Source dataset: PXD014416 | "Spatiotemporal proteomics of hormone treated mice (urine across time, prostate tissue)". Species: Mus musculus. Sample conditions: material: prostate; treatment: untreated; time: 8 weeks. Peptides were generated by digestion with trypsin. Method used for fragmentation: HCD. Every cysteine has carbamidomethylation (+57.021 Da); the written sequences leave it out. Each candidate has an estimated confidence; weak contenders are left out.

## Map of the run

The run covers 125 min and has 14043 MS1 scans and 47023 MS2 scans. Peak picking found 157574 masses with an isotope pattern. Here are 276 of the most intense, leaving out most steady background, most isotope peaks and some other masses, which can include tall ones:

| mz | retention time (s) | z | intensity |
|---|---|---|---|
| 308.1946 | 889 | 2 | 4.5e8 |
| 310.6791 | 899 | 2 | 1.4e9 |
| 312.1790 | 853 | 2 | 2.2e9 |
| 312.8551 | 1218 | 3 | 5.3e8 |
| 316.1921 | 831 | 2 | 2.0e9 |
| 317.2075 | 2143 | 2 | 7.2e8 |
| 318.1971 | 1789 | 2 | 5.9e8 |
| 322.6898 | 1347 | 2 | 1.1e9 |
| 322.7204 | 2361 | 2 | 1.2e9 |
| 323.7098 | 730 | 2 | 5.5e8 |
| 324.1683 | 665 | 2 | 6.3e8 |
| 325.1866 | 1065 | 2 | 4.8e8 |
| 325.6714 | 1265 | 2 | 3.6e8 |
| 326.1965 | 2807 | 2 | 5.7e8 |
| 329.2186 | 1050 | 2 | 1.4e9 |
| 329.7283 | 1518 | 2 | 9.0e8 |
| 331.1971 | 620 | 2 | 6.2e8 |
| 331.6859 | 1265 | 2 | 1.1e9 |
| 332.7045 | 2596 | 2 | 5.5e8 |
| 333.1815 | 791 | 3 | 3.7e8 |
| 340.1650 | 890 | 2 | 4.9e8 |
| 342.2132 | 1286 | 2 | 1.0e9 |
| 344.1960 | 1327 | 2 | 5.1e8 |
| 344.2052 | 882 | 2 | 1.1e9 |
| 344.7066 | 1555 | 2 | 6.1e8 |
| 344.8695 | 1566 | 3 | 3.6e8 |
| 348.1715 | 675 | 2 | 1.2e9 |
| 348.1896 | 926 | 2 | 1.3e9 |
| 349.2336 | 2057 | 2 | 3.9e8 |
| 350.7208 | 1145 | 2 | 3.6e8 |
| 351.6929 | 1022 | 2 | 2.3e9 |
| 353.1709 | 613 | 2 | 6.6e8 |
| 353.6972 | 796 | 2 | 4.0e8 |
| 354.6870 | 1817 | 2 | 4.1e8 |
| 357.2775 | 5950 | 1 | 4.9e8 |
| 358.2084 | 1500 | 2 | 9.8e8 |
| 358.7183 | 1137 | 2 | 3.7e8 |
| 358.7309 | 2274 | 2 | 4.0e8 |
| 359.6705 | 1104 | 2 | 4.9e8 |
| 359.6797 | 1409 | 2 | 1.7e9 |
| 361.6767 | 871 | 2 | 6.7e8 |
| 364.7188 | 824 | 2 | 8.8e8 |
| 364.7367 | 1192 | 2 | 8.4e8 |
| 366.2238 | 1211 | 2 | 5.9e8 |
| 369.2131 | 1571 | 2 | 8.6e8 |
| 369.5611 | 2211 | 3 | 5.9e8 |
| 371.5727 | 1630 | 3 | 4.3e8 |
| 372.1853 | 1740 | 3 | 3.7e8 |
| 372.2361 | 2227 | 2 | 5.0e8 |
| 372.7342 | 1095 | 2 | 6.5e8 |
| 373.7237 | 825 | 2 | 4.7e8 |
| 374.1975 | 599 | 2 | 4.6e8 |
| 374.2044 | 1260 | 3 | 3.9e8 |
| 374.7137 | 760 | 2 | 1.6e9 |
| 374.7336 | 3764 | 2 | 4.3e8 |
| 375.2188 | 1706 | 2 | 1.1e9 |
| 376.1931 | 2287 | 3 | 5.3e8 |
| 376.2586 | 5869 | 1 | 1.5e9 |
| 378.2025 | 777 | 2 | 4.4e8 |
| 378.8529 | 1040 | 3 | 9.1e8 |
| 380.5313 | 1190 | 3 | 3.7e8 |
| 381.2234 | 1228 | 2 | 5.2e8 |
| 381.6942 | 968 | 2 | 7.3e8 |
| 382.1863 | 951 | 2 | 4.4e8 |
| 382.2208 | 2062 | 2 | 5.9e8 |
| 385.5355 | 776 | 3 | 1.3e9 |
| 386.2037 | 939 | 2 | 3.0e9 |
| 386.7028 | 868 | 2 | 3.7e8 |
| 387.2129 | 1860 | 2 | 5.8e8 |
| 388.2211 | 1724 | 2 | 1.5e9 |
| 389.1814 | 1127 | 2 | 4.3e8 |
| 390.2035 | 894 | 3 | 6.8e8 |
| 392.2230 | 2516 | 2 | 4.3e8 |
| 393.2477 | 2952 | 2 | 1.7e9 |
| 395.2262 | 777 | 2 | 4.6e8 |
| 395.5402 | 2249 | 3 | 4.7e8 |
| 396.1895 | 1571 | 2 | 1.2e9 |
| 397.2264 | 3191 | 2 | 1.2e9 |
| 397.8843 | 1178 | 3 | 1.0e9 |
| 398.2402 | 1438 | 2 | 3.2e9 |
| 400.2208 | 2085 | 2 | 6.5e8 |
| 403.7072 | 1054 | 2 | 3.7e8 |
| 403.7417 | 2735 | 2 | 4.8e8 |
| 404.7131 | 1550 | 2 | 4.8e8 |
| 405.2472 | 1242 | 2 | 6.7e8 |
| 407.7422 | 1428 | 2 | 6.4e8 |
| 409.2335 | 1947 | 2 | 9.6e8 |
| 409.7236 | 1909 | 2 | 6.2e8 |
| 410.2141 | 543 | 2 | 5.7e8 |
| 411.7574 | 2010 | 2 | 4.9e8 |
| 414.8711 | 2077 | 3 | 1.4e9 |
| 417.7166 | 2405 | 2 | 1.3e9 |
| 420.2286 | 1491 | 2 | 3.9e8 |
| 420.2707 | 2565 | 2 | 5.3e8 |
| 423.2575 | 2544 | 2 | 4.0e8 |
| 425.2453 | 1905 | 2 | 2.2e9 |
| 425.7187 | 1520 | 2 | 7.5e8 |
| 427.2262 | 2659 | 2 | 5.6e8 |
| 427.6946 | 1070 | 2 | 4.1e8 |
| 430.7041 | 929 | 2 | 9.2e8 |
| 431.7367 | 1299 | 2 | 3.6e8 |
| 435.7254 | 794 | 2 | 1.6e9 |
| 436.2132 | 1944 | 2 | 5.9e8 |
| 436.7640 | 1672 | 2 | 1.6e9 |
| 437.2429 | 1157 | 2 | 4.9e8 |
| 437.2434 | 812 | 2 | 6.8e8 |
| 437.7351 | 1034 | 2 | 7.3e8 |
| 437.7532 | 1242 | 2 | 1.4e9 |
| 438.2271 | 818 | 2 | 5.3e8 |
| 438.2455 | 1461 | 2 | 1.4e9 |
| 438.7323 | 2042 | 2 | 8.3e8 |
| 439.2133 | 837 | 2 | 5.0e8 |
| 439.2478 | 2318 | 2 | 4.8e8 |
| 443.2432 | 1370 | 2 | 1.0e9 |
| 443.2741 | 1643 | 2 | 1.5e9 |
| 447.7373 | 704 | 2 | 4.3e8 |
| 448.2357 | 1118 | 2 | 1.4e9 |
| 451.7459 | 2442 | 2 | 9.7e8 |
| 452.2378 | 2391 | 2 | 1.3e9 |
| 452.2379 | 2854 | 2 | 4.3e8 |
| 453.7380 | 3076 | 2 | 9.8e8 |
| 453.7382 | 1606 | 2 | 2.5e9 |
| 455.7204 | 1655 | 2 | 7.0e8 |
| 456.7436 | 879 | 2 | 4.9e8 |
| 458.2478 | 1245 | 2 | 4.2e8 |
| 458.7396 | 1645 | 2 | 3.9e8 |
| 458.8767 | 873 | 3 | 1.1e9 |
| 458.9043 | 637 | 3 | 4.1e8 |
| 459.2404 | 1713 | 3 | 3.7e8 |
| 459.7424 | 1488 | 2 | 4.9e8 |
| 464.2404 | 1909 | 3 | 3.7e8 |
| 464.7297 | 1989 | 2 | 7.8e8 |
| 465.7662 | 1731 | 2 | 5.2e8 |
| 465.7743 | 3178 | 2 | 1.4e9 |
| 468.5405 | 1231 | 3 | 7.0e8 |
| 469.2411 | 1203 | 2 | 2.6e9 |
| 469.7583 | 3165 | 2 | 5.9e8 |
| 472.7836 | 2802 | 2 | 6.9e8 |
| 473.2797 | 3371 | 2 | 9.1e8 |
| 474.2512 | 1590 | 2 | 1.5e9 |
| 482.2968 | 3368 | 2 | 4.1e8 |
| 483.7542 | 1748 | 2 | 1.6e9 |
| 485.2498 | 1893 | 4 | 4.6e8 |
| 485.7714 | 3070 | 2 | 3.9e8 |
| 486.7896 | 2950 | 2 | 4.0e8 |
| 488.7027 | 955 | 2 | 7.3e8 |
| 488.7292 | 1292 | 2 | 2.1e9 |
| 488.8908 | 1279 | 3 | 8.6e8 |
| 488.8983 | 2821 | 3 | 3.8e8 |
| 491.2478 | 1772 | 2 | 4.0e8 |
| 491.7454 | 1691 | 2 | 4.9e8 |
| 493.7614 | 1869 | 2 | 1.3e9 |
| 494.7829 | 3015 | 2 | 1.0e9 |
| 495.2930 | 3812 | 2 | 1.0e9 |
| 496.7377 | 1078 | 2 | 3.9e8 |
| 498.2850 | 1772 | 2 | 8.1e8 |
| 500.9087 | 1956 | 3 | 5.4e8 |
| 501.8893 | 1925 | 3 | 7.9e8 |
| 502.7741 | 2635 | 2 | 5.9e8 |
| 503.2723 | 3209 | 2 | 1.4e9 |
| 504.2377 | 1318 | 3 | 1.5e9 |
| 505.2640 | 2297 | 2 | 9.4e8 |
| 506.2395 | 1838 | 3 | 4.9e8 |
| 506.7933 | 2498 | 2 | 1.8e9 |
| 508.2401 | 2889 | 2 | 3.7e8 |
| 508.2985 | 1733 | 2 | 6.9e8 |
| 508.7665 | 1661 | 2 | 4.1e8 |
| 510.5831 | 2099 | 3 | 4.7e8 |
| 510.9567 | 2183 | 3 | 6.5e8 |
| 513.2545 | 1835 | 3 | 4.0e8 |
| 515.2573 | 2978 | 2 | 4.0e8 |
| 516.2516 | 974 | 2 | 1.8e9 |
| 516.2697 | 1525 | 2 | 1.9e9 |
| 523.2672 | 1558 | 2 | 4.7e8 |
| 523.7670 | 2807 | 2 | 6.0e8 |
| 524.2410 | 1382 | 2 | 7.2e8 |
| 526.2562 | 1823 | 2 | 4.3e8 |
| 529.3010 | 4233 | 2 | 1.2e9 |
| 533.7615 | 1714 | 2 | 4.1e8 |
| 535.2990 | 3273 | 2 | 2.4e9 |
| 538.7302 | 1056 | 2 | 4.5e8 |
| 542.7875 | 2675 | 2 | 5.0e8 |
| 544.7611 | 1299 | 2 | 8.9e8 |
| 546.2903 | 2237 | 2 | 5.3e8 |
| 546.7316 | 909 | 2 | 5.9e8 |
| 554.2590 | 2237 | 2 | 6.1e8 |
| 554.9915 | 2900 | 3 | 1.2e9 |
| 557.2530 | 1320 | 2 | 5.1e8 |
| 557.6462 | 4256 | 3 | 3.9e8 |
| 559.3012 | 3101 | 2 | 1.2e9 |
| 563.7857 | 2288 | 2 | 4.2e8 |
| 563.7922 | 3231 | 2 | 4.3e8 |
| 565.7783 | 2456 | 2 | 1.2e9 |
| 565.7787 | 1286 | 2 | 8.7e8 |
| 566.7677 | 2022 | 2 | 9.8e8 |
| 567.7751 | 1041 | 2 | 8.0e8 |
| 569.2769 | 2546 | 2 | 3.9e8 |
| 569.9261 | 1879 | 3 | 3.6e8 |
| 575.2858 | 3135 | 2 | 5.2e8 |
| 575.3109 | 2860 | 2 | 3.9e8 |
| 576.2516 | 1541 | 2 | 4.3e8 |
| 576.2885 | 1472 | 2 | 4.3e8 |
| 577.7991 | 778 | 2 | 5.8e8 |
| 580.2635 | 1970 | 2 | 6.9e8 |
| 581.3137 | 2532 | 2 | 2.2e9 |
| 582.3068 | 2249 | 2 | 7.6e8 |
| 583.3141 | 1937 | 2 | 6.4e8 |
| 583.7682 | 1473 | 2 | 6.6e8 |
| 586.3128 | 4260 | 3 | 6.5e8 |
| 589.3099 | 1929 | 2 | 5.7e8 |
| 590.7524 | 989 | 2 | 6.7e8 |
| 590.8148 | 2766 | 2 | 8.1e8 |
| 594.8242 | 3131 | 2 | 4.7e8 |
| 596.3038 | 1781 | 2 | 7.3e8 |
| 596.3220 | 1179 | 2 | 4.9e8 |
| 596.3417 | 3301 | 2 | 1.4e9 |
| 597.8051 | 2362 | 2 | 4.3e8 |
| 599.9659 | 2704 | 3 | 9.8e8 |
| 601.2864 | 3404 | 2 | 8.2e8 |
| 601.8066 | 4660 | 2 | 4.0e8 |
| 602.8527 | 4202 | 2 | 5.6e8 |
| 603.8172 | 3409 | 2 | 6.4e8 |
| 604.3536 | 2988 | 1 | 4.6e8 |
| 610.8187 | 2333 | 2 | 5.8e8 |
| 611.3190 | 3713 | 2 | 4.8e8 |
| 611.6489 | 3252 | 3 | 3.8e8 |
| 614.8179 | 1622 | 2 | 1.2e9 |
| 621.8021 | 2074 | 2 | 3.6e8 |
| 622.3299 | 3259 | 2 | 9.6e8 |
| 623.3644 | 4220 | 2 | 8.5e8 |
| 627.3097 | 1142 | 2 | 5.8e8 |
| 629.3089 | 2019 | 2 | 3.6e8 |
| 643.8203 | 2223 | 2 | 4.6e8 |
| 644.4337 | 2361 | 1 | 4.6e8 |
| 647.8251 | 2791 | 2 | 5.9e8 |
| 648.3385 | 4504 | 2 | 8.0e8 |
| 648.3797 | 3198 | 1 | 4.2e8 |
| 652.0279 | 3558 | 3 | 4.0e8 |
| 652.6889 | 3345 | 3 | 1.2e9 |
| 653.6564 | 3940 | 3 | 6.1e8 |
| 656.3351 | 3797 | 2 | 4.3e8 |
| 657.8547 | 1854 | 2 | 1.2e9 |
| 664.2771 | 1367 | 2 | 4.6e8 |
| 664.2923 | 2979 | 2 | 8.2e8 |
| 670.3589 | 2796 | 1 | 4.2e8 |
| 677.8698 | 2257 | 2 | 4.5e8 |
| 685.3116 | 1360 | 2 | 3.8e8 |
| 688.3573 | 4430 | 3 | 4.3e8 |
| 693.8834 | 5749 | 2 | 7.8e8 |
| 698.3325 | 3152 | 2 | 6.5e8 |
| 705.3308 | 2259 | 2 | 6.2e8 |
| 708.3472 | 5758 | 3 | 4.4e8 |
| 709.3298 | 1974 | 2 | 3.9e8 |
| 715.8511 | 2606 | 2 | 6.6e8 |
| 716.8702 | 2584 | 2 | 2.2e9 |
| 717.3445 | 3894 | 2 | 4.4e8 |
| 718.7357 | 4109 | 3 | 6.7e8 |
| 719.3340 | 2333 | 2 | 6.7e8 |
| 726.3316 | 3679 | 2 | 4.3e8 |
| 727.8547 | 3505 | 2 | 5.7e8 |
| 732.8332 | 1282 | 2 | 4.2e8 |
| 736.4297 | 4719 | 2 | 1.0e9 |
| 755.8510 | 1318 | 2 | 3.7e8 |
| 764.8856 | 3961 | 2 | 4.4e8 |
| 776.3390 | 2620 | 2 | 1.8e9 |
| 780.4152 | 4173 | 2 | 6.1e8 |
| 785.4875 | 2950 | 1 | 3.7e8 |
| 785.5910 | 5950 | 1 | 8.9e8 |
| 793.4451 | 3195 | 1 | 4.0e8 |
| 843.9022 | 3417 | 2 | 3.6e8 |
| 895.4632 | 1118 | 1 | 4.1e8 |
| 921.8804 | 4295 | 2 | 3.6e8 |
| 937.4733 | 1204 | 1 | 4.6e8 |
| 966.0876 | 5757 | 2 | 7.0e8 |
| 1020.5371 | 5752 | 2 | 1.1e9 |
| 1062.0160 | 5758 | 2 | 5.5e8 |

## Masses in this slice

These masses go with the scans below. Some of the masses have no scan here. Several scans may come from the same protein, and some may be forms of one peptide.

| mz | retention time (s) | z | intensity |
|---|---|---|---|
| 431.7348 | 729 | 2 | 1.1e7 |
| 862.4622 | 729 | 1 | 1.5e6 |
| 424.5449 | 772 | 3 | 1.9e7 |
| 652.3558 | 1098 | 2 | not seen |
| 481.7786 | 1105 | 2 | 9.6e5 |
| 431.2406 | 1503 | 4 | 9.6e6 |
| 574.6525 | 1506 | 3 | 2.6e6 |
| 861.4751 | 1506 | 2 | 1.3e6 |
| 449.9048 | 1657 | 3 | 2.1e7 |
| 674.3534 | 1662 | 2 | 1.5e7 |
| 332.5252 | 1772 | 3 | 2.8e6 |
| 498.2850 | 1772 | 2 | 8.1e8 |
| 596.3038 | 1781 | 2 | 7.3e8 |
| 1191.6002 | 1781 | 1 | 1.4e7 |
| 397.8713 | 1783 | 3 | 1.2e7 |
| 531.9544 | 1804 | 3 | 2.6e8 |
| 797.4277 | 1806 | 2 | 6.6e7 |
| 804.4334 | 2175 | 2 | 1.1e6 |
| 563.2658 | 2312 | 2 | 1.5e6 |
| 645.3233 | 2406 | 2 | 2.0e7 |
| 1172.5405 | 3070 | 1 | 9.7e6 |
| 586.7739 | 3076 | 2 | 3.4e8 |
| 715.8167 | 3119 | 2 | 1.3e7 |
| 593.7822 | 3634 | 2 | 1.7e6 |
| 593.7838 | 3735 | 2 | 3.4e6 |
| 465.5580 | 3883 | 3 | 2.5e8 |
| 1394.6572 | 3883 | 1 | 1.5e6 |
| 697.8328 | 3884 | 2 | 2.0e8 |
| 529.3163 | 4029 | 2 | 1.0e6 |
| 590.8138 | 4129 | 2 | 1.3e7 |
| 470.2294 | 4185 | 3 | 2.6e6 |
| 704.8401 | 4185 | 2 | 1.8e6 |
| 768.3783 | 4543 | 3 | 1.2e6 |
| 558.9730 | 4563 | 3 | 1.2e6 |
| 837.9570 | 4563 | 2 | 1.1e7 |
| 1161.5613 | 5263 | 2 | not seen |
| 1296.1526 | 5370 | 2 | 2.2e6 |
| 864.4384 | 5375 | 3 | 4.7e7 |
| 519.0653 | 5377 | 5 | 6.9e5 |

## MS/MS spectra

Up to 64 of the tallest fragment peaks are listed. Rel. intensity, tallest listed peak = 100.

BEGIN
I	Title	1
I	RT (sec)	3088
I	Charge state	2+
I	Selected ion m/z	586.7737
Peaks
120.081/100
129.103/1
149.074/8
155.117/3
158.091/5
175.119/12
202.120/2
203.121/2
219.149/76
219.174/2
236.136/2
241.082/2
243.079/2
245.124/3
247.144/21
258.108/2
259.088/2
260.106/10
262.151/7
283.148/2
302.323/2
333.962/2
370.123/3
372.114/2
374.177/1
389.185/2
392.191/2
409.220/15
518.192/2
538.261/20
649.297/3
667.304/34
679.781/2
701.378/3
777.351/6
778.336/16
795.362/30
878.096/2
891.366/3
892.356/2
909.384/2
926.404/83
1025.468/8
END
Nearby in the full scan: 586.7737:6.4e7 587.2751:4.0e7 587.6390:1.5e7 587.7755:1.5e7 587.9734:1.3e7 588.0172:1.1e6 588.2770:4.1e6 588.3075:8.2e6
Plausible peptides:
* FVMQEEFSR | 99%
Assignments: {"y1": 175.119, "y2": 262.151, "y3": 409.220, "y4": 538.261, "y5": 667.304, "y6": 795.362, "y7": 926.404, "y8": 1025.468, "b2": 247.144, "y1-NH3": 158.091, "y2-NH3": 245.124, "y3-NH3": 392.191, "y5-H2O": 649.297, "y6-H2O": 777.351, "y6-NH3": 778.336, "y7-NH3": 909.384, "a2": 219.149, "int. QE": 258.108, "int. MQ": 260.106, "int. MQEE": 518.192, "Imm-F": 120.081}

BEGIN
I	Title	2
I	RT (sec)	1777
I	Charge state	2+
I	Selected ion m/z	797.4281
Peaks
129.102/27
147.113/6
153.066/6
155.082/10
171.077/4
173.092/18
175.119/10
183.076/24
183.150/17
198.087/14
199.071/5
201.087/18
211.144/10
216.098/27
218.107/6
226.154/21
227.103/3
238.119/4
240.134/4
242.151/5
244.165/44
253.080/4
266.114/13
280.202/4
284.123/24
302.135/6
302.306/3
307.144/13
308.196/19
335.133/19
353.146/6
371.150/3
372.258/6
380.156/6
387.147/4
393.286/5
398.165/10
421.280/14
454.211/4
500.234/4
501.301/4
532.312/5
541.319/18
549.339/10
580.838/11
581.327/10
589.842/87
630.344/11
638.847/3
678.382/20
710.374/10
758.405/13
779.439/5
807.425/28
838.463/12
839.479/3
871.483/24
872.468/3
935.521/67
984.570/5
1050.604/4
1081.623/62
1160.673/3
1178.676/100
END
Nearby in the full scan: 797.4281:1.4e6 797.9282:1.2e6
Plausible peptides:
* EATNPPIIQEEKPK | 99%
Assignments: {"y1": 147.113, "y2": 244.165, "y3": 372.258, "y4": 501.301, "y5": 630.344, "y6": 758.405, "y7": 871.483, "y8": 984.570, "y9": 1081.623, "y9^2+": 541.319, "y10": 1178.676, "y10^2+": 589.842, "b2": 201.087, "b3": 302.135, "y1-H2O": 129.102, "y2-H2O": 226.154, "y9-H2O^2+": 532.312, "y10-H2O": 1160.673, "y10-H2O^2+": 580.838, "y10-NH3^2+": 581.327, "b2-H2O": 183.076, "b3-H2O": 284.123, "b4-H2O": 398.165, "a2": 173.092, "int. PI-CO": 183.150, "int. TN-H2O": 198.087, "int. PI": 211.144, "int. TN": 216.098, "int. IQ": 242.151, "int. PPI": 308.196, "int. PPII": 421.280, "int. IQEE": 500.234, "int. PPIIQ": 549.339, "int. PPIIQE": 678.382, "int. PIIQEE": 710.374}

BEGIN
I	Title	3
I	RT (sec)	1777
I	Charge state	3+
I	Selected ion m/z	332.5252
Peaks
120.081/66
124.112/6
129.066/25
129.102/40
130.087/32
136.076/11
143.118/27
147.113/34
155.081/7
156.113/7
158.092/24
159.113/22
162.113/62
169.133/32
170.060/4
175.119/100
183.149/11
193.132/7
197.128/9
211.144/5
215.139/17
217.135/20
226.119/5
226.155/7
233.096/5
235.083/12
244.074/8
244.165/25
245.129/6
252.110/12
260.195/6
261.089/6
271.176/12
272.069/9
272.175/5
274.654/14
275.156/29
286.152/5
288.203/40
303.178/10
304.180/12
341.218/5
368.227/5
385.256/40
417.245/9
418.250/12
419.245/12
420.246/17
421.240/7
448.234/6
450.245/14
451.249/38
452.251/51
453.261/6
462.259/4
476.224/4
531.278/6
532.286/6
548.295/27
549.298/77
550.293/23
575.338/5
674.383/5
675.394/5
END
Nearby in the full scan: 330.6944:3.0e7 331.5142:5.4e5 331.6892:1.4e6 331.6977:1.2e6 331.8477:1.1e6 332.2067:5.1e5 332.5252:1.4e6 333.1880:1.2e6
Plausible peptides:
* QAGPASVPLR | 90%
Assignments: {"y1": 175.119, "y2": 288.203, "y3": 385.256, "y3^2+": 193.132, "y1-NH3": 158.092, "y2-NH3": 271.176, "y3-NH3": 368.227}

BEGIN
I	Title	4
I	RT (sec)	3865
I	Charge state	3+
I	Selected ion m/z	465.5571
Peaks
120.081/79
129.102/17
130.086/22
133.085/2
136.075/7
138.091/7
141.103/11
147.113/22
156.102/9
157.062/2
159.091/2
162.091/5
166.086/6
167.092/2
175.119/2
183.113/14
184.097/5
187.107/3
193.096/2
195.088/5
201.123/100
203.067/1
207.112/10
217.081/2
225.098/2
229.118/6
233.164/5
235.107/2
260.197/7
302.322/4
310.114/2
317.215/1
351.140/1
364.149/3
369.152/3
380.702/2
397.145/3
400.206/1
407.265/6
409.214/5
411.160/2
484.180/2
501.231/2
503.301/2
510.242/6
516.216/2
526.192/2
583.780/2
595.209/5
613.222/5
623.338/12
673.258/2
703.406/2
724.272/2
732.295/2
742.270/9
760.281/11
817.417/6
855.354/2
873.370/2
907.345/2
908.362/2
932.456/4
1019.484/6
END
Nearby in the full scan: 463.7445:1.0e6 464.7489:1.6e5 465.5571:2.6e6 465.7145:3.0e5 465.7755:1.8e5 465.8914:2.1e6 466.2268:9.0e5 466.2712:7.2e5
Plausible peptides:
* DLFSDGHSEFLK | 99%
Assignments: {"y1": 147.113, "y2": 260.197, "y3": 407.265, "y5": 623.338, "y6^2+": 380.702, "y7": 817.417, "y7^2+": 409.214, "y8": 932.456, "y9": 1019.484, "y9^2+": 510.242, "y10^2+": 583.780, "b2": 229.118, "y1-H2O": 129.102, "y1-NH3": 130.086, "y7-H2O^2+": 400.206, "y9-H2O^2+": 501.231, "a2": 201.123, "int. GH-CO": 167.092, "int. GH": 195.088, "int. SD": 203.067, "int. FS-CO": 207.112, "int. SE": 217.081, "int. HS": 225.098, "int. FS": 235.107, "int. DGH": 310.114, "int. SEF": 364.149, "int. SDGH": 397.145, "int. GHSE": 411.160, "Imm-F": 120.081}

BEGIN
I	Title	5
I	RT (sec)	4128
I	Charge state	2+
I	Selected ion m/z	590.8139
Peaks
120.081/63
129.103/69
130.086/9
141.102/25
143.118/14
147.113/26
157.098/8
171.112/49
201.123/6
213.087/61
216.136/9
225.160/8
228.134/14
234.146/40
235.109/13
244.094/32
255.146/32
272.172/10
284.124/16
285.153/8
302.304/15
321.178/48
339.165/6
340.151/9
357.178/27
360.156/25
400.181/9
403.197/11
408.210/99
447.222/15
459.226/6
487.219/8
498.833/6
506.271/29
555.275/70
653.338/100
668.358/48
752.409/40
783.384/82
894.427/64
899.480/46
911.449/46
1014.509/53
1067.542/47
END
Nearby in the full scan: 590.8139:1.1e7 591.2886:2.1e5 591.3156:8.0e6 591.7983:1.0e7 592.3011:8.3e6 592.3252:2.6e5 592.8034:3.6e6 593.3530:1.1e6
Plausible peptides:
* LGVQDLFSSSK | 99%
Assignments: {"y1": 147.113, "y2": 234.146, "y3": 321.178, "y4": 408.210, "y5": 555.275, "y6": 668.358, "y7": 783.384, "y8": 911.449, "y10": 1067.542, "b2": 171.112, "y1-H2O": 129.103, "y1-NH3": 130.086, "y2-H2O": 216.136, "y8-NH3": 894.427, "y8-H2O^2+": 447.222, "a2": 143.118, "int. GV": 157.098, "int. VQ": 228.134, "int. FS": 235.109, "int. QD": 244.094, "int. GVQ": 285.153, "int. QDL": 357.178, "int. GVQD": 400.181, "Imm-F": 120.081}
Apparently also in the isolation window: APDFVFYAPR [z=2] - y2 272.172, b3 284.124, y4 506.271, y5 653.338, y6 752.409, y7 899.480, y8 1014.509

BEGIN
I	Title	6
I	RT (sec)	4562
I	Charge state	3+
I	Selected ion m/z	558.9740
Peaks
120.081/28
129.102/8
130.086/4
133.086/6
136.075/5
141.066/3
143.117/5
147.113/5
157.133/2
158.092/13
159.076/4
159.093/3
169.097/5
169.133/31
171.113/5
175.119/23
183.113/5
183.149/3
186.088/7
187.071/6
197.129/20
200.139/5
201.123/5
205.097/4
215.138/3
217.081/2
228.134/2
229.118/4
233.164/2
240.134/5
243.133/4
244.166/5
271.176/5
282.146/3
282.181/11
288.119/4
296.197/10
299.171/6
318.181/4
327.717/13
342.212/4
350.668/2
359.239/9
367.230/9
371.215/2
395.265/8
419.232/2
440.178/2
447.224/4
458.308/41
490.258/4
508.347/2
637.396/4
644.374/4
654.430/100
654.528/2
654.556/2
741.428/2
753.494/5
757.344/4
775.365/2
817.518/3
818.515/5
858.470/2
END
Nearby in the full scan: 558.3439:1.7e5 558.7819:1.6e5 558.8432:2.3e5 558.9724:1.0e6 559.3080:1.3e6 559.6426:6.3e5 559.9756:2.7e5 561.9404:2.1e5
Plausible peptides:
* FGLESTTGEVPVVAIR | 99%
Assignments: {"y1": 175.119, "y3": 359.239, "y4": 458.308, "y6": 654.430, "y6^2+": 327.717, "y7": 753.494, "b2": 205.097, "b3": 318.181, "b4": 447.224, "y1-NH3": 158.092, "y2-NH3": 271.176, "y3-NH3": 342.212, "y6-NH3": 637.396, "b8-H2O": 775.365, "a4": 419.232, "int. TG-H2O": 141.066, "int. GL-CO": 143.117, "int. TG": 159.076, "int. VP-CO": 169.133, "int. GL": 171.113, "int. GE": 187.071, "int. VP": 197.129, "int. EV-CO": 201.123, "int. LE-CO": 215.138, "int. ES": 217.081, "int. EV": 229.118, "int. LE": 243.133, "int. TGE": 288.119, "int. VPV": 296.197, "int. PVVA": 367.230, "int. VPVV": 395.265, "Imm-F": 120.081}

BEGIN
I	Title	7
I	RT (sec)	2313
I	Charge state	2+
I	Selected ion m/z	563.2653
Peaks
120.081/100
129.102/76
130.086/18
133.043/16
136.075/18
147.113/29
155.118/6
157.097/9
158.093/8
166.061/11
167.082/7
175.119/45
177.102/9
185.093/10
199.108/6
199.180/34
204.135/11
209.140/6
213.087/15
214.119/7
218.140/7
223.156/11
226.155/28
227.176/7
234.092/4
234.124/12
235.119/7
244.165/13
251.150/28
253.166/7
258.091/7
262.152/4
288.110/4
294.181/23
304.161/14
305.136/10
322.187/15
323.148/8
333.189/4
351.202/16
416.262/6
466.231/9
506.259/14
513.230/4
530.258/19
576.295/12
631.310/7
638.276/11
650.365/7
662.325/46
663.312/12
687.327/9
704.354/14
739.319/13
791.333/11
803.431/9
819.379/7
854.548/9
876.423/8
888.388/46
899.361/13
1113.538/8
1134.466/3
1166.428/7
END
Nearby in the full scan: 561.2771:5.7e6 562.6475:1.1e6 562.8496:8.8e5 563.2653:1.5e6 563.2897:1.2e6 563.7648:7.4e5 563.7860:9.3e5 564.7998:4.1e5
Plausible peptides:
* LLCTGDDFGK | 99%
Assignments: {"y1": 147.113, "y2": 204.135, "y3": 351.202, "y4": 466.231, "y6": 638.276, "y7": 739.319, "y8": 899.361, "b2": 227.176, "y1-H2O": 129.102, "y1-NH3": 130.086, "a2": 199.180, "Imm-F": 120.081, "Imm-C(cam)": 133.043}

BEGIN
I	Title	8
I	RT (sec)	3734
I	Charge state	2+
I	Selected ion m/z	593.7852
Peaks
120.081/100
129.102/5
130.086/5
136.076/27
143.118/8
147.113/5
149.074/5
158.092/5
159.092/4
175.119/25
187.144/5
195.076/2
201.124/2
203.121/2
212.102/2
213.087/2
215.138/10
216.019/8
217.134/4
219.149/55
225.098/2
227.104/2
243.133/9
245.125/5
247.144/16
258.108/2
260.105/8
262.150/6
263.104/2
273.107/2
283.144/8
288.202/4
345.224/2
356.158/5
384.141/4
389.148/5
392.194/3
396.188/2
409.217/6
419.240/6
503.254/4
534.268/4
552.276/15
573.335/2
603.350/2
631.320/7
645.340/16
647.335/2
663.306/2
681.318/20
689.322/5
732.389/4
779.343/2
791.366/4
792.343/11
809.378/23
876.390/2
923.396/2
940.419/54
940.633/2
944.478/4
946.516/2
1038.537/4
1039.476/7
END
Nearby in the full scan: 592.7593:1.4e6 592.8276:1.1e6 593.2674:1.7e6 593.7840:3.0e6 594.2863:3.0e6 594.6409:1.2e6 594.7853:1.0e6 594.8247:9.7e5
Against scan 1, this peptide measures about 14.02 Da heavier. The peaks in common include scan 1's b2, y1, y2 and y3. Shifted by that mass: that scan's y4 to 552.276, y5 to 681.318, y6 to 809.378, y7 to 940.419, y8 to 1039.476.
Plausible peptides:
* FVMQEE[Methyl]FSR | 90%
Assignments: {"y1": 175.119, "y2": 262.150, "y3": 409.217, "y4": 552.276, "y5": 681.318, "y6": 809.378, "y7": 940.419, "y8": 1039.476, "b2": 247.144, "y1-NH3": 158.092, "y2-NH3": 245.125, "y3-NH3": 392.194, "y4-H2O": 534.268, "y5-H2O": 663.306, "y6-H2O": 791.366, "y6-NH3": 792.343, "y6-H2O^2+": 396.188, "y7-NH3": 923.396, "a2": 219.149, "int. QE": 258.108, "int. MQ": 260.105, "int. EE[Methyl]": 273.107, "int. MQE": 389.148, "Imm-F": 120.081}

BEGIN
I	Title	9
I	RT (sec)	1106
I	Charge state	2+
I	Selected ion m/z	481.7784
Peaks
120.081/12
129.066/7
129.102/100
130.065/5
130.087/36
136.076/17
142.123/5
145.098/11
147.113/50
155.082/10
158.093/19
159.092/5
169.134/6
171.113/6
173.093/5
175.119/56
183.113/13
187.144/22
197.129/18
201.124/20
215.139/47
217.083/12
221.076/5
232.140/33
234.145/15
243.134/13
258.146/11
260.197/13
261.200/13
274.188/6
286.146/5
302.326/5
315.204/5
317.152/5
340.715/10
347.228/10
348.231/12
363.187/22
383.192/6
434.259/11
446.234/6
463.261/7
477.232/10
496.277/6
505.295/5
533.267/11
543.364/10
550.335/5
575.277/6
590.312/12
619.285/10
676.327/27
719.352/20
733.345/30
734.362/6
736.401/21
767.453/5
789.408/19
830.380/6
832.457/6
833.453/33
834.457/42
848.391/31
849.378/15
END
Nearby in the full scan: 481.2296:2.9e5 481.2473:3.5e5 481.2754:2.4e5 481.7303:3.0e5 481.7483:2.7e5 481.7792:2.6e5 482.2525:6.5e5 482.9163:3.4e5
Plausible peptides:
* KSEIASLSK | 90%
Assignments: {"y1": 147.113, "y2": 234.145, "y3": 347.228, "y4": 434.259, "y5": 505.295, "y8": 834.457, "y1-H2O": 129.102, "y1-NH3": 130.087}

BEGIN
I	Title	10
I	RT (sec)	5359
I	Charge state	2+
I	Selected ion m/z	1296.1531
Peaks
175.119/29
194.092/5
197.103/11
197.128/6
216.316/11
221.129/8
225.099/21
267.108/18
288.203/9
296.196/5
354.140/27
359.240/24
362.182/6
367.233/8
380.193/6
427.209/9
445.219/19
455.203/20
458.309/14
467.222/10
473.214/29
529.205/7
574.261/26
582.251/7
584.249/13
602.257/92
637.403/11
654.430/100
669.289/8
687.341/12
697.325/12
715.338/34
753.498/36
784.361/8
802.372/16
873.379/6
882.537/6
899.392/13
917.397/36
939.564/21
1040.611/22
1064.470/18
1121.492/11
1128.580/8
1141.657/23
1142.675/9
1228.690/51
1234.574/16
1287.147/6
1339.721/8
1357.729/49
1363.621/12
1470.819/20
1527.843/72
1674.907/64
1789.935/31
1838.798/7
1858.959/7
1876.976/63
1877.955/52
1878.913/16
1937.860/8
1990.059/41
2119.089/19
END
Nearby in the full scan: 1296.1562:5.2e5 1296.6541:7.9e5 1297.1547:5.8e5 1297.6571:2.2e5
Compared with scan 6, this peptide measures about 916.39 Da heavier. Recurring here: scan 6's y1, y3, y4, y6 and y7. Shifted by that mass: that scan's b2 to 1121.492 (b10 here), b3 to 1234.574 (b11 here), b4 to 1363.621 (b12 here).
Plausible peptides:
* TFSHELSDFGLESTTGEVPVVAIR | 99%
Assignments: {"y1": 175.119, "y2": 288.203, "y3": 359.240, "y4": 458.309, "y6": 654.430, "y7": 753.498, "y8": 882.537, "y9": 939.564, "y10": 1040.611, "y11": 1141.657, "y12": 1228.690, "y13": 1357.729, "y14": 1470.819, "y15": 1527.843, "y16": 1674.907, "y17": 1789.935, "y18": 1876.976, "y19": 1990.059, "y20": 2119.089, "y21^2+": 1128.580, "b4": 473.214, "b5": 602.257, "b6": 715.338, "b7": 802.372, "b8": 917.397, "b9": 1064.470, "b10": 1121.492, "b11": 1234.574, "b12": 1363.621, "b17": 1838.798, "b18": 1937.860, "y6-NH3": 637.403, "y13-H2O": 1339.721, "y18-H2O": 1858.959, "b4-H2O": 455.203, "b5-H2O": 584.249, "b6-H2O": 697.325, "b7-H2O": 784.361, "b8-H2O": 899.392, "a2": 221.129, "a4": 445.219, "a5": 574.261, "a6": 687.341, "parent-H2O^2+": 1287.147, "int. SH-CO": 197.103, "int. VP": 197.128, "int. SH": 225.099, "int. HE": 267.108, "int. VPV": 296.196, "int. SHE": 354.140, "int. HEL-H2O": 362.182, "int. PVVA": 367.233, "int. HEL": 380.193, "int. SHEL": 467.222}

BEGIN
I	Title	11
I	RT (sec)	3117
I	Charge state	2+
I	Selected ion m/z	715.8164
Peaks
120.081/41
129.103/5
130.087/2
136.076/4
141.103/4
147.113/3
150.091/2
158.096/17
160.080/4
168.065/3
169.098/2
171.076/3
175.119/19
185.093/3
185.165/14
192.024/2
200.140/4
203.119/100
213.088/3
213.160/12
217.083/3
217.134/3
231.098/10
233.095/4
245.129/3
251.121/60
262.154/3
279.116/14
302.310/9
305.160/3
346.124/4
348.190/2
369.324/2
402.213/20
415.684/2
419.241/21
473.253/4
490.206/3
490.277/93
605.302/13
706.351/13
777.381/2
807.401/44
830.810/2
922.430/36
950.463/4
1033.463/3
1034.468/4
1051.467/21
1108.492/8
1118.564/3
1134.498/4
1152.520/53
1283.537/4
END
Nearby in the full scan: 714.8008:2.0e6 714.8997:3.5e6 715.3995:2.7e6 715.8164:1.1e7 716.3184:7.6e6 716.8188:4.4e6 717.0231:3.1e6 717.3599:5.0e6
Plausible peptides:
* FMTEDTTDAPFR | 99%
Assignments: {"y1": 175.119, "y3": 419.241, "y4": 490.277, "y5": 605.302, "y6": 706.351, "y7": 807.401, "y8": 922.430, "y9": 1051.467, "y10": 1152.520, "b2": 279.116, "y2-NH3": 305.160, "y3-NH3": 402.213, "y4-NH3": 473.253, "y9-H2O": 1033.463, "y10-H2O": 1134.498, "a2": 251.121, "int. AP-CO": 141.103, "int. AP": 169.098, "int. TE-H2O": 213.088, "int. DT": 217.083, "int. PF-CO": 217.134, "int. TE": 231.098, "int. MT": 233.095, "int. PF": 245.129, "int. TED": 346.124, "Imm-F": 120.081}

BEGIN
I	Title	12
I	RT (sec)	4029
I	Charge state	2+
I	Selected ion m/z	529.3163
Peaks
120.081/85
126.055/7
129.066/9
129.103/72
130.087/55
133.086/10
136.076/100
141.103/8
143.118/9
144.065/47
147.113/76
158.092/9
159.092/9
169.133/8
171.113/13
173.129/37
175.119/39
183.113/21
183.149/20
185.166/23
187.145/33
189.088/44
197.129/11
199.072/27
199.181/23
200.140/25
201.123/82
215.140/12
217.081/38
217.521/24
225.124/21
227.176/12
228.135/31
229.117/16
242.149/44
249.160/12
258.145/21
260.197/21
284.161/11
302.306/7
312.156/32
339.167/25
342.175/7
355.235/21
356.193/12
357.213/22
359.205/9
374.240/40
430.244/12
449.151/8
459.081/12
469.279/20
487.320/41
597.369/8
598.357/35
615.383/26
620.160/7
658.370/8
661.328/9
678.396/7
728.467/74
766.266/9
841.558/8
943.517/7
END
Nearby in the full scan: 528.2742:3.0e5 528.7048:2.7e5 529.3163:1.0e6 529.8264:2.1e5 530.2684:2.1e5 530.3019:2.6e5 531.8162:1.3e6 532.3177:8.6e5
Plausible peptides:
* DTILQLNLK | 99%
Assignments: {"y1": 147.113, "y2": 260.197, "y3": 374.240, "y4": 487.320, "y5": 615.383, "y6": 728.467, "y7": 841.558, "b2": 217.081, "y1-H2O": 129.103, "y1-NH3": 130.087, "y3-NH3": 357.213, "y5-NH3": 598.357, "b2-H2O": 199.072, "b3-H2O": 312.156, "a2": 189.088, "int. ILQ": 355.235, "int. QLN": 356.193, "int. LQLN": 469.279}

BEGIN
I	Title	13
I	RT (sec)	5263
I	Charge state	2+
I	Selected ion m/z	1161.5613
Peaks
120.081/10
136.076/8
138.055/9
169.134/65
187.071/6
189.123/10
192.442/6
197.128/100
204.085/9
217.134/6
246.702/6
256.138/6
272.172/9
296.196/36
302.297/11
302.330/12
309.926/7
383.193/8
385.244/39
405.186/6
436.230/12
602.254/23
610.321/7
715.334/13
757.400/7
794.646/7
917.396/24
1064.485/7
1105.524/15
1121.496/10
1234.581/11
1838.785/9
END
Against scan 10, the neutral mass is about 269.18 Da lighter. The peaks in common include scan 10's b5, b6, b8, b9, b10, b11 and b17. Shifted by that mass: scan 10's y4 to 189.123 (y2 here), y6 to 385.244 (y4 here).
Plausible peptides:
* TFSHELSDFGLESTTGEVPVVA | 90%
Assignments: {"y2": 189.123, "y4": 385.244, "b5": 602.254, "b6": 715.334, "b8": 917.396, "b9": 1064.485, "b10": 1121.496, "b11": 1234.581, "b17": 1838.785, "int. VPV": 296.196, "int. GEVP": 383.193, "Imm-F": 120.081}

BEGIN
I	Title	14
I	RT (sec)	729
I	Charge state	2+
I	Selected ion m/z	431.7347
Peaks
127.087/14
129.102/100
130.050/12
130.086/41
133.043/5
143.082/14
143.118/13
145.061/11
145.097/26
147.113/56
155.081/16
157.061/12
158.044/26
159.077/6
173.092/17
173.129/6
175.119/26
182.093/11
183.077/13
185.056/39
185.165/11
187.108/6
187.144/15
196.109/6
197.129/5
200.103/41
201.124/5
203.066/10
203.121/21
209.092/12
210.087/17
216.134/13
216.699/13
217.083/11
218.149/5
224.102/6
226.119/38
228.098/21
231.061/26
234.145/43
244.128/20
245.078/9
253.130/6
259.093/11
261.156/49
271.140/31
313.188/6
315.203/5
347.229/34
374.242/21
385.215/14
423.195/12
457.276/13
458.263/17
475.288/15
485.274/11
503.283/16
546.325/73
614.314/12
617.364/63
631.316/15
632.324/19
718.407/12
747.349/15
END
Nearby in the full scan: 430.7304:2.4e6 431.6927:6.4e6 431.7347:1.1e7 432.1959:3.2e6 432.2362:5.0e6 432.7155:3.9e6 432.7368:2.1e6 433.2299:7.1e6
Plausible peptides:
* GSTAAQLSK | 99%
Assignments: {"y1": 147.113, "y2": 234.145, "y3": 347.229, "y4": 475.288, "y5": 546.325, "y6": 617.364, "y7": 718.407, "b2": 145.061, "y1-H2O": 129.102, "y1-NH3": 130.086, "y2-H2O": 216.134, "y4-H2O": 457.276, "y4-NH3": 458.263, "b3-H2O": 228.098, "int. TAA-H2O": 226.119, "int. TAA": 244.128, "int. AAQ": 271.140, "int. AQL": 313.188}

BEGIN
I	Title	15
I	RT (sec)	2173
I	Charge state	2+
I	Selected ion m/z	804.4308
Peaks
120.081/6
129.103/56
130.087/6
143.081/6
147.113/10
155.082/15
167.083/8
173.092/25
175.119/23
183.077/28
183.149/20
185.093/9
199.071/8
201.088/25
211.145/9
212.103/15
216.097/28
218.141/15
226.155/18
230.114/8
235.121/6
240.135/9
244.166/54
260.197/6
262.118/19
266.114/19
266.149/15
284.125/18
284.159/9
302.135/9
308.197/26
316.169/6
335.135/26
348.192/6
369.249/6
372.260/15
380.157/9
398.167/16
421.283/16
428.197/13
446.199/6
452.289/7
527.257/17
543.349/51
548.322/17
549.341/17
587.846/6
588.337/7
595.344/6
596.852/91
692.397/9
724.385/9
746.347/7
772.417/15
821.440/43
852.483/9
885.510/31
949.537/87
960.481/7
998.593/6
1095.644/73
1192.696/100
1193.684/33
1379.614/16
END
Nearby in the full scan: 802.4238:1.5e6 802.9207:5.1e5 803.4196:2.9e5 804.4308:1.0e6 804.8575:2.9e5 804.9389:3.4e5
Plausible peptides:
* EATNPPIIQE[Methyl]EKPK | 45%
* EATNPPIIQEE[Methyl]KPK | 45%
Assignments (first sequence): {"y1": 147.113, "y2": 244.166, "y3": 372.260, "y6": 772.417, "y7": 885.510, "y8": 998.593, "y9": 1095.644, "y9^2+": 548.322, "y10": 1192.696, "y10^2+": 596.852, "b2": 201.088, "b3": 302.135, "y1-H2O": 129.103, "y1-NH3": 130.087, "y2-H2O": 226.155, "y10-H2O^2+": 587.846, "y10-NH3^2+": 588.337, "b2-H2O": 183.077, "b3-H2O": 284.125, "b4-H2O": 398.167, "a2": 173.092, "int. PI-CO": 183.149, "int. PI": 211.145, "int. NP": 212.103, "int. TN": 216.097, "int. PPI": 308.197, "int. PPII": 421.283, "int. PIIQ": 452.289, "int. PPIIQ": 549.341, "int. PIIQE[Methyl]": 595.344, "int. PPIIQE[Methyl]": 692.397, "int. PIIQE[Methyl]E": 724.385}

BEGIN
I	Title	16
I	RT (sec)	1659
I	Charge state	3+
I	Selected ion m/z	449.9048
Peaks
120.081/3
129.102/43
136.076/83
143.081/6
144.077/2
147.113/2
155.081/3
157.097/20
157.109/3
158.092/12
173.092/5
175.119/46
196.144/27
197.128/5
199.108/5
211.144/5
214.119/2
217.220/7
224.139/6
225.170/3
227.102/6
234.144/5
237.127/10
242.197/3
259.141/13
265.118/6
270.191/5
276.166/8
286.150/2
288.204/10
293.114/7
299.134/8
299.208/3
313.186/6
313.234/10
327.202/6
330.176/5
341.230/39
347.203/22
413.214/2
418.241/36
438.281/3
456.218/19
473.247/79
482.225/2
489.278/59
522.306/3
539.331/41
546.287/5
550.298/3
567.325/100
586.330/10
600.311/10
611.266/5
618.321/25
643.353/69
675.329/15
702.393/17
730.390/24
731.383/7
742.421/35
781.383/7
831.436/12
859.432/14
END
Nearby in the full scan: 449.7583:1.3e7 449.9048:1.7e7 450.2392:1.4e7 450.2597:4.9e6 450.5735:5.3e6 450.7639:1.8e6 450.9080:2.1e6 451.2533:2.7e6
Plausible peptides:
* RLAPEYEAAATR | 99%
Assignments: {"y1": 175.119, "y2": 276.166, "y3": 347.203, "y4": 418.241, "y5": 489.278, "y6": 618.321, "y7": 781.383, "b2": 270.191, "b3": 341.230, "b4": 438.281, "b5": 567.325, "b6": 730.390, "b7": 859.432, "y1-H2O": 157.109, "y1-NH3": 158.092, "y2-NH3": 259.141, "y3-NH3": 330.176, "y6-H2O": 600.311, "b5-NH3": 550.298, "a2": 242.197, "a3": 313.234, "a5": 539.331, "a6": 702.393, "a7": 831.436, "int. AA": 143.081, "int. AT-H2O": 155.081, "int. AT": 173.092, "int. PE-CO": 199.108, "int. AAA": 214.119, "int. PE": 227.102, "int. EY-CO": 265.118, "int. EY": 293.114, "Imm-Y": 136.076}

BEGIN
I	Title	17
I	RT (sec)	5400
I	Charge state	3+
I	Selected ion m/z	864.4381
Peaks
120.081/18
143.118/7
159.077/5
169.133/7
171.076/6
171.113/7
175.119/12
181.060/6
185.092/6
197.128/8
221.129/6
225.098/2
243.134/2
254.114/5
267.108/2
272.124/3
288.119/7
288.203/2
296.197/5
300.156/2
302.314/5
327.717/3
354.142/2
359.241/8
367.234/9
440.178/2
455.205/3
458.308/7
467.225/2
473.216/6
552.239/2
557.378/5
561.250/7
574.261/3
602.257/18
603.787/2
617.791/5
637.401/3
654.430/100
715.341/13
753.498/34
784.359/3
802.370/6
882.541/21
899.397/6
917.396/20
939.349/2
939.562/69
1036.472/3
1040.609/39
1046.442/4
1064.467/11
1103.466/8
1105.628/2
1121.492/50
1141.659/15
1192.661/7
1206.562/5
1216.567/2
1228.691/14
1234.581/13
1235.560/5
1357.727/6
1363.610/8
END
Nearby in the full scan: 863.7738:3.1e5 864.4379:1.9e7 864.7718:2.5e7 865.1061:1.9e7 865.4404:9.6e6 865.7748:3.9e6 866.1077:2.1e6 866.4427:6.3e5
Same neutral mass as scan 10, at another charge. Shared peaks include that scan's y6, y7, y8, y9, y10, y11, y12 and y13.
Plausible peptides:
* TFSHELSDFGLESTTGEVPVVAIR | 99%
Assignments: {"y1": 175.119, "y2": 288.203, "y3": 359.241, "y4": 458.308, "y5": 557.378, "y6": 654.430, "y6^2+": 327.717, "y7": 753.498, "y8": 882.541, "y9": 939.562, "y10": 1040.609, "y11": 1141.659, "y12": 1228.691, "y13": 1357.727, "b4": 473.216, "b5": 602.257, "b6": 715.341, "b7": 802.370, "b8": 917.396, "b9": 1064.467, "b10": 1121.492, "b10^2+": 561.250, "b11": 1234.581, "b11^2+": 617.791, "b12": 1363.610, "y6-NH3": 637.401, "b4-H2O": 455.205, "b7-H2O": 784.359, "b8-H2O": 899.397, "b10-H2O^2+": 552.239, "b11-H2O": 1216.567, "a2": 221.129, "a5": 574.261, "a9": 1036.472, "int. GL-CO": 143.118, "int. TG": 159.077, "int. VP-CO": 169.133, "int. GL": 171.113, "int. VP": 197.128, "int. SH": 225.098, "int. EL": 243.134, "int. HE": 267.108, "int. TGE": 288.119, "int. VPV": 296.197, "int. GLE": 300.156, "int. SHE": 354.142, "int. PVVA": 367.234, "int. SHEL": 467.225, "Imm-F": 120.081}

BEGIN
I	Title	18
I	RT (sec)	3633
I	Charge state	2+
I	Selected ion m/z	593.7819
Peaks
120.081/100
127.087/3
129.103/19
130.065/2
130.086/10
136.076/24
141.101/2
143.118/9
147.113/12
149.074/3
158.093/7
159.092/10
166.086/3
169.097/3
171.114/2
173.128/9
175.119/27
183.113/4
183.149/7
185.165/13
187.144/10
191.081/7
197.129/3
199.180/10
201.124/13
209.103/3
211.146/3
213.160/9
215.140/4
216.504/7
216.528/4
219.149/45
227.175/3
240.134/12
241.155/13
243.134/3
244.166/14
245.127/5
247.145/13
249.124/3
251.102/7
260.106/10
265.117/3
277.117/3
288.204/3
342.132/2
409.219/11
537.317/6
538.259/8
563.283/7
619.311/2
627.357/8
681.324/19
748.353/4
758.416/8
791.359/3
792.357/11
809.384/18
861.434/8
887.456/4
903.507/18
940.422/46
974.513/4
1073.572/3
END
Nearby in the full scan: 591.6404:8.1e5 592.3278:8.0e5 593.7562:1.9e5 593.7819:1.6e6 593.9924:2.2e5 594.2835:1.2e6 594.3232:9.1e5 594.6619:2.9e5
The same precursor as scan 8, but 2 min earlier. A modification may sit on another residue here, which would move the fragments between the two sites. Recurring here: that scan's b2, y1, y3, y5, y6 and y7.
Plausible peptides:
* FVMQE[Methyl]EFSR | 85%
Assignments: {"y1": 175.119, "y3": 409.219, "y4": 538.259, "y5": 681.324, "y6": 809.384, "y7": 940.422, "b2": 247.145, "y1-NH3": 158.093, "y2-NH3": 245.127, "y6-H2O": 791.359, "y6-NH3": 792.357, "a2": 219.149, "int. EF-CO": 249.124, "int. MQ": 260.106, "int. EF": 277.117, "Imm-F": 120.081}

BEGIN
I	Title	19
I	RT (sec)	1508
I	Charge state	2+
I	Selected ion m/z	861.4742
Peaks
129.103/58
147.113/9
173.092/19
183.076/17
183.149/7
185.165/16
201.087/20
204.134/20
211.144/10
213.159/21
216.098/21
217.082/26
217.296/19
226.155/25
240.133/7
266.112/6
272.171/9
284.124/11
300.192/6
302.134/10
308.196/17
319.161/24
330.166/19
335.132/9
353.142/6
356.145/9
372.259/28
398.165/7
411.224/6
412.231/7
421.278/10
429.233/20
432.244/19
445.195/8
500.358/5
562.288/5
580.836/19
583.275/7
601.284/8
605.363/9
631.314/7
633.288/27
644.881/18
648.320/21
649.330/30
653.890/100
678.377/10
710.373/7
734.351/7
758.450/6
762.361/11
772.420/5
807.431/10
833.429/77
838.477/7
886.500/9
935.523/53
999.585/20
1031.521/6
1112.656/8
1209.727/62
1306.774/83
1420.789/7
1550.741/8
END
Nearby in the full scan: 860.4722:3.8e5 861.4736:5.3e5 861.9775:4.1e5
Against scan 2, this peptide measures about 128.09 Da heavier. The peaks in common include scan 2's b2, b3 and y1. Shifted by that mass: that scan's y2 to 372.259 (y3 here), y3 to 500.358 (y4 here), y5 to 758.450 (y6 here), y6 to 886.500 (y7 here), y7 to 999.585 (y8 here).
Plausible peptides:
* EATNPPIIQEEKPKK | 99%
Assignments: {"y1": 147.113, "y3": 372.259, "y4": 500.358, "y6": 758.450, "y7": 886.500, "y8": 999.585, "y9": 1112.656, "y10": 1209.727, "y10^2+": 605.363, "y11": 1306.774, "y11^2+": 653.890, "b2": 201.087, "b3": 302.134, "y1-H2O": 129.103, "y11-H2O^2+": 644.881, "b2-H2O": 183.076, "b3-H2O": 284.124, "b4-H2O": 398.165, "a2": 173.092, "int. PPI": 308.196, "int. PPII": 421.278, "int. PIIQEE": 710.373}

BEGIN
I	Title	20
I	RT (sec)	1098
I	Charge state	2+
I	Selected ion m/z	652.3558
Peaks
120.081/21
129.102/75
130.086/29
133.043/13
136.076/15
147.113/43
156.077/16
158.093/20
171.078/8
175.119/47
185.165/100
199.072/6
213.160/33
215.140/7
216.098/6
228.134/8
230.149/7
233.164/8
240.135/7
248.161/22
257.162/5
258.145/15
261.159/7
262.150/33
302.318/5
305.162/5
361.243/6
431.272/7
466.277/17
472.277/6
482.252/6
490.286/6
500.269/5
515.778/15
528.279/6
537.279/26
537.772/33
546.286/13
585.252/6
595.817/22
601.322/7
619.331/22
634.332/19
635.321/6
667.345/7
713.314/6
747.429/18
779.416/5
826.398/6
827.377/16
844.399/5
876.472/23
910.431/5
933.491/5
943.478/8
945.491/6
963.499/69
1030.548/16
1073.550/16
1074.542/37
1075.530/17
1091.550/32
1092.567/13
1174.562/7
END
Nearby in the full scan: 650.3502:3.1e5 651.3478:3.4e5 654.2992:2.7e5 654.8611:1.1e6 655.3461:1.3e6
Plausible peptides:
* IVQSEKEELTK | 99%
Assignments: {"y1": 147.113, "y2": 248.161, "y3": 361.243, "y4": 490.286, "y5": 619.331, "y6": 747.429, "y7": 876.472, "y8": 963.499, "y8^2+": 482.252, "y9": 1091.550, "y9^2+": 546.286, "y10^2+": 595.817, "b2": 213.160, "b8": 943.478, "y1-H2O": 129.102, "y1-NH3": 130.086, "y2-H2O": 230.149, "y4-H2O": 472.277, "y5-H2O": 601.322, "y8-H2O": 945.491, "y9-H2O": 1073.550, "y9-NH3": 1074.542, "y9-H2O^2+": 537.279, "y9-NH3^2+": 537.772, "a2": 185.165, "int. LT": 215.140, "int. QS": 216.098, "int. VQ": 228.134, "int. EK-H2O": 240.135, "int. EK": 258.145, "int. KEEL": 500.269}

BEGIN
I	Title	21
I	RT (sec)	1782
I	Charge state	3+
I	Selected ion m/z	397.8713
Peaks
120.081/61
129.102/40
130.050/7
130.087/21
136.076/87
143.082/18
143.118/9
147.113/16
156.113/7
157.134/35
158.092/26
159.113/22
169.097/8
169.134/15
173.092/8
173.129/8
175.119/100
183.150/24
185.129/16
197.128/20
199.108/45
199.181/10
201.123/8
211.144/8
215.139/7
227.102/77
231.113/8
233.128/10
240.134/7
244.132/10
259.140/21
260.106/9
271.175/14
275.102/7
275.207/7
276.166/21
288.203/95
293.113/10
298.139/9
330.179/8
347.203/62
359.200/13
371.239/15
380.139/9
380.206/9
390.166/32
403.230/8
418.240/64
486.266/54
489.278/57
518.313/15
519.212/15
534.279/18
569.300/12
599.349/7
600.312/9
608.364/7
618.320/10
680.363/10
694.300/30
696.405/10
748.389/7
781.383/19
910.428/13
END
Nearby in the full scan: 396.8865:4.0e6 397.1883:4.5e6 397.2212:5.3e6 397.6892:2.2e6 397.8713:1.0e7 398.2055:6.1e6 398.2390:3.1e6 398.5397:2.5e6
Relative to scan 16, the neutral mass is about 156.10 Da lighter. Recurring here: scan 16's y1, y2, y3, y4, y5, y6 and y7. Shifted by that mass: scan 16's b3 to 185.129 (b2 here).
Plausible peptides:
* LAPEYEAAATR | 99%
Assignments: {"y1": 175.119, "y2": 276.166, "y3": 347.203, "y4": 418.240, "y5": 489.278, "y6": 618.320, "y7": 781.383, "y8": 910.428, "b2": 185.129, "y1-NH3": 158.092, "y2-NH3": 259.140, "y3-NH3": 330.179, "y6-H2O": 600.312, "a2": 157.134, "int. APE": 298.139, "int. PEY": 390.166, "int. PEYE": 519.212, "Imm-Y": 136.076}

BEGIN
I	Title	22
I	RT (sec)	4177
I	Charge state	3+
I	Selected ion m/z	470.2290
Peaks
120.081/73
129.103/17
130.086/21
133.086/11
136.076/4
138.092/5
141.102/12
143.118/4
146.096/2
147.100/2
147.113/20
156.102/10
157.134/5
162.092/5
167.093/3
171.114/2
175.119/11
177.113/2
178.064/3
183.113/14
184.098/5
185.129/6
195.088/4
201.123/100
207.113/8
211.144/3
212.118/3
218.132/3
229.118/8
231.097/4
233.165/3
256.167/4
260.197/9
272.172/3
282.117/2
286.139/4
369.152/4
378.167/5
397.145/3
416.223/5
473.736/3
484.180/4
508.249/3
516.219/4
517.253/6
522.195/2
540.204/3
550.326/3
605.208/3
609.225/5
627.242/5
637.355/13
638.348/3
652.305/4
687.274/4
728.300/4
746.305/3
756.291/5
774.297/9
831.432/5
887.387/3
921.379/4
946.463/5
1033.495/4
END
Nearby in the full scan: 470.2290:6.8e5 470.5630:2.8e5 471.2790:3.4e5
Relative to scan 4, this peptide measures about 14.02 Da heavier. Recurring here: scan 4's b2, y1 and y2. Moved by the same mass, divided by the ion's charge: scan 4's y5 to 637.355, y7 to 831.432, y7^2+ to 416.223, y8 to 946.463, y9 to 1033.495.
Plausible peptides:
* DLFSDGHSE[Methyl]FLK | 85%
Assignments: {"y1": 147.113, "y2": 260.197, "y4": 550.326, "y5": 637.355, "y7": 831.432, "y7^2+": 416.223, "y8": 946.463, "y8^2+": 473.736, "y9": 1033.495, "y9^2+": 517.253, "b2": 229.118, "y1-H2O": 129.103, "y1-NH3": 130.086, "y9-H2O^2+": 508.249, "a2": 201.123, "int. GH-CO": 167.093, "int. GH": 195.088, "int. SE[Methyl]": 231.097, "int. GHS": 282.117, "int. SE[Methyl]F": 378.167, "int. SDGH": 397.145, "Imm-F": 120.081}

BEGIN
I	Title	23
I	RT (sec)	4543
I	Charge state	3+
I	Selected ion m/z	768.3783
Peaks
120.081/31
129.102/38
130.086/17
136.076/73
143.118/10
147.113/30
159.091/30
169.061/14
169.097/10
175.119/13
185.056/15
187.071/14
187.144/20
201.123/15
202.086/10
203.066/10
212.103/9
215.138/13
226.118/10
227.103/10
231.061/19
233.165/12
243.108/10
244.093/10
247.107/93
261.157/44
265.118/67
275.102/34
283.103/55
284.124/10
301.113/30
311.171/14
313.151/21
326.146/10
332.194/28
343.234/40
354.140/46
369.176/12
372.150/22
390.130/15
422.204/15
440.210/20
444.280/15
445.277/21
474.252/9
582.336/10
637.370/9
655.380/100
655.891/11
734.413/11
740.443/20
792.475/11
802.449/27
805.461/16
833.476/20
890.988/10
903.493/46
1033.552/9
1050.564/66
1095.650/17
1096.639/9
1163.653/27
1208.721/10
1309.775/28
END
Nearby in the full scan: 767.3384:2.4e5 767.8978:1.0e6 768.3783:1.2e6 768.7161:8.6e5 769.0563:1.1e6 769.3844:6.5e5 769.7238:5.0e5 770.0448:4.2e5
Plausible peptides:
* EYDDN[Deamidated]GEGITIFRPLHLANK | 90%
Assignments: {"y1": 147.113, "y2": 261.157, "y3": 332.194, "y4": 445.277, "y5": 582.336, "y7": 792.475, "y9": 1095.650, "y10": 1208.721, "y11": 1309.775, "y13^2+": 740.443, "y15^2+": 833.476, "y16^2+": 890.988, "y1-H2O": 129.102, "y1-NH3": 130.086, "b2-H2O": 275.102, "b3-H2O": 390.130, "a2": 265.118, "int. GEG": 244.093, "Imm-F": 120.081, "Imm-Y": 136.076}

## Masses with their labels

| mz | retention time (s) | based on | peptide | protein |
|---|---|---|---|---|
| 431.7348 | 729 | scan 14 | GSTAAQLSK | Serpinb1a (or a close relative) |
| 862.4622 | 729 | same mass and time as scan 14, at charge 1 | GSTAAQLSK | Serpinb1a (or a close relative) |
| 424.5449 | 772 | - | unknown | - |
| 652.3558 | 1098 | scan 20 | IVQSEKEELTK | Golga4 |
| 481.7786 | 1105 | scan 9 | KSEIASLSK | Golga4 |
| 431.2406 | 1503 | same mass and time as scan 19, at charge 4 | EATNPPIIQEEKPKK | Pdia3 |
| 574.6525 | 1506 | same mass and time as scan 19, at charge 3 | EATNPPIIQEEKPKK | Pdia3 |
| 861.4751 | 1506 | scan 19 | EATNPPIIQEEKPKK | Pdia3 |
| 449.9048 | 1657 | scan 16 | RLAPEYEAAATR | Pdia3 |
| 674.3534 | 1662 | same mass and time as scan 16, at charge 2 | RLAPEYEAAATR | Pdia3 |
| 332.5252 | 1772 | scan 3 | QAGPASVPLR | Pdia3 |
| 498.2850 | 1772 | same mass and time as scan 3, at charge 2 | QAGPASVPLR | Pdia3 |
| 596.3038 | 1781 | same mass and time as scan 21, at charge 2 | LAPEYEAAATR | Pdia3 |
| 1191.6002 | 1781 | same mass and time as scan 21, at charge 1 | LAPEYEAAATR | Pdia3 |
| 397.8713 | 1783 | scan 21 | LAPEYEAAATR | Pdia3 |
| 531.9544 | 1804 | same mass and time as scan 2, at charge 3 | EATNPPIIQEEKPK | Pdia3 |
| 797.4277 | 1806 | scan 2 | EATNPPIIQEEKPK | Pdia3 |
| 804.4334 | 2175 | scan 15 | EATNPPIIQE[Methyl]EKPK (site uncertain) | Pdia3 |
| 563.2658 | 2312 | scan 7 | LLCTGDDFGK | Eml1 |
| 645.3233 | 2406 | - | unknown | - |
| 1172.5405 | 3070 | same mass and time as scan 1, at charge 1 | FVMQEEFSR | Pdia3 |
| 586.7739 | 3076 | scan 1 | FVMQEEFSR | Pdia3 |
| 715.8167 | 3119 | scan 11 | FMTEDTTDAPFR | Serpinb1a |
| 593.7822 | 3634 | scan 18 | FVMQE[Methyl]EFSR | Pdia3 |
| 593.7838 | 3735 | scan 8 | FVMQEE[Methyl]FSR | Pdia3 |
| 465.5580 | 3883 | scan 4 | DLFSDGHSEFLK | Pdia3 |
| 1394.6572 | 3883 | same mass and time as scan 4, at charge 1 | DLFSDGHSEFLK | Pdia3 |
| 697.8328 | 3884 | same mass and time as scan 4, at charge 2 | DLFSDGHSEFLK | Pdia3 |
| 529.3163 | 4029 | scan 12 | DTILQLNLK | Gnaq (or a close relative) |
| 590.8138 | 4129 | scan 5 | LGVQDLFSSSK | Serpinb1a (or a close relative) |
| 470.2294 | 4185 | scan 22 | DLFSDGHSE[Methyl]FLK | Pdia3 |
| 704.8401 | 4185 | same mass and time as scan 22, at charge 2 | DLFSDGHSE[Methyl]FLK | Pdia3 |
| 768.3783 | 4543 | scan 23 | EYDDN[Deamidated]GEGITIFRPLHLANK | Pdia3 |
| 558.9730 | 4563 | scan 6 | FGLESTTGEVPVVAIR | Pdia3 |
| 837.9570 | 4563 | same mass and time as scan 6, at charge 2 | FGLESTTGEVPVVAIR | Pdia3 |
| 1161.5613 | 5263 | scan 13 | TFSHELSDFGLESTTGEVPVVA | Pdia3 |
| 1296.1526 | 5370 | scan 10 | TFSHELSDFGLESTTGEVPVVAIR | Pdia3 |
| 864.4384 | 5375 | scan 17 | TFSHELSDFGLESTTGEVPVVAIR | Pdia3 |
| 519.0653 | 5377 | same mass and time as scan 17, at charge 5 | TFSHELSDFGLESTTGEVPVVAIR | Pdia3 |

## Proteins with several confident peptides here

- Scans 1, 2, 3, 4, 6, 8, 10, 13, 15, 16, 17, 18, 19, 21, 22 and 23: 11 peptides of Protein disulfide-isomerase A3 (Pdia3, P27773). These scans cover residues 62-73, 131-140, 162-173, 195-214, 306-329, 336-344 and 483-497 of its 505 residues.
- Scans 5, 11 and 14: 3 peptides of Leukocyte elastase inhibitor A (Serpinb1a, Q9D154). These scans cover residues 48-56, 175-186 and 291-301 of its 379 residues. 2 of the peptides could also come from a close relative.
- Scans 9 and 20: 2 peptides of Golgin subfamily A member 4 (Golga4, Q91VW5). These scans cover residues 1097-1107 and 1381-1389 of its 2238 residues.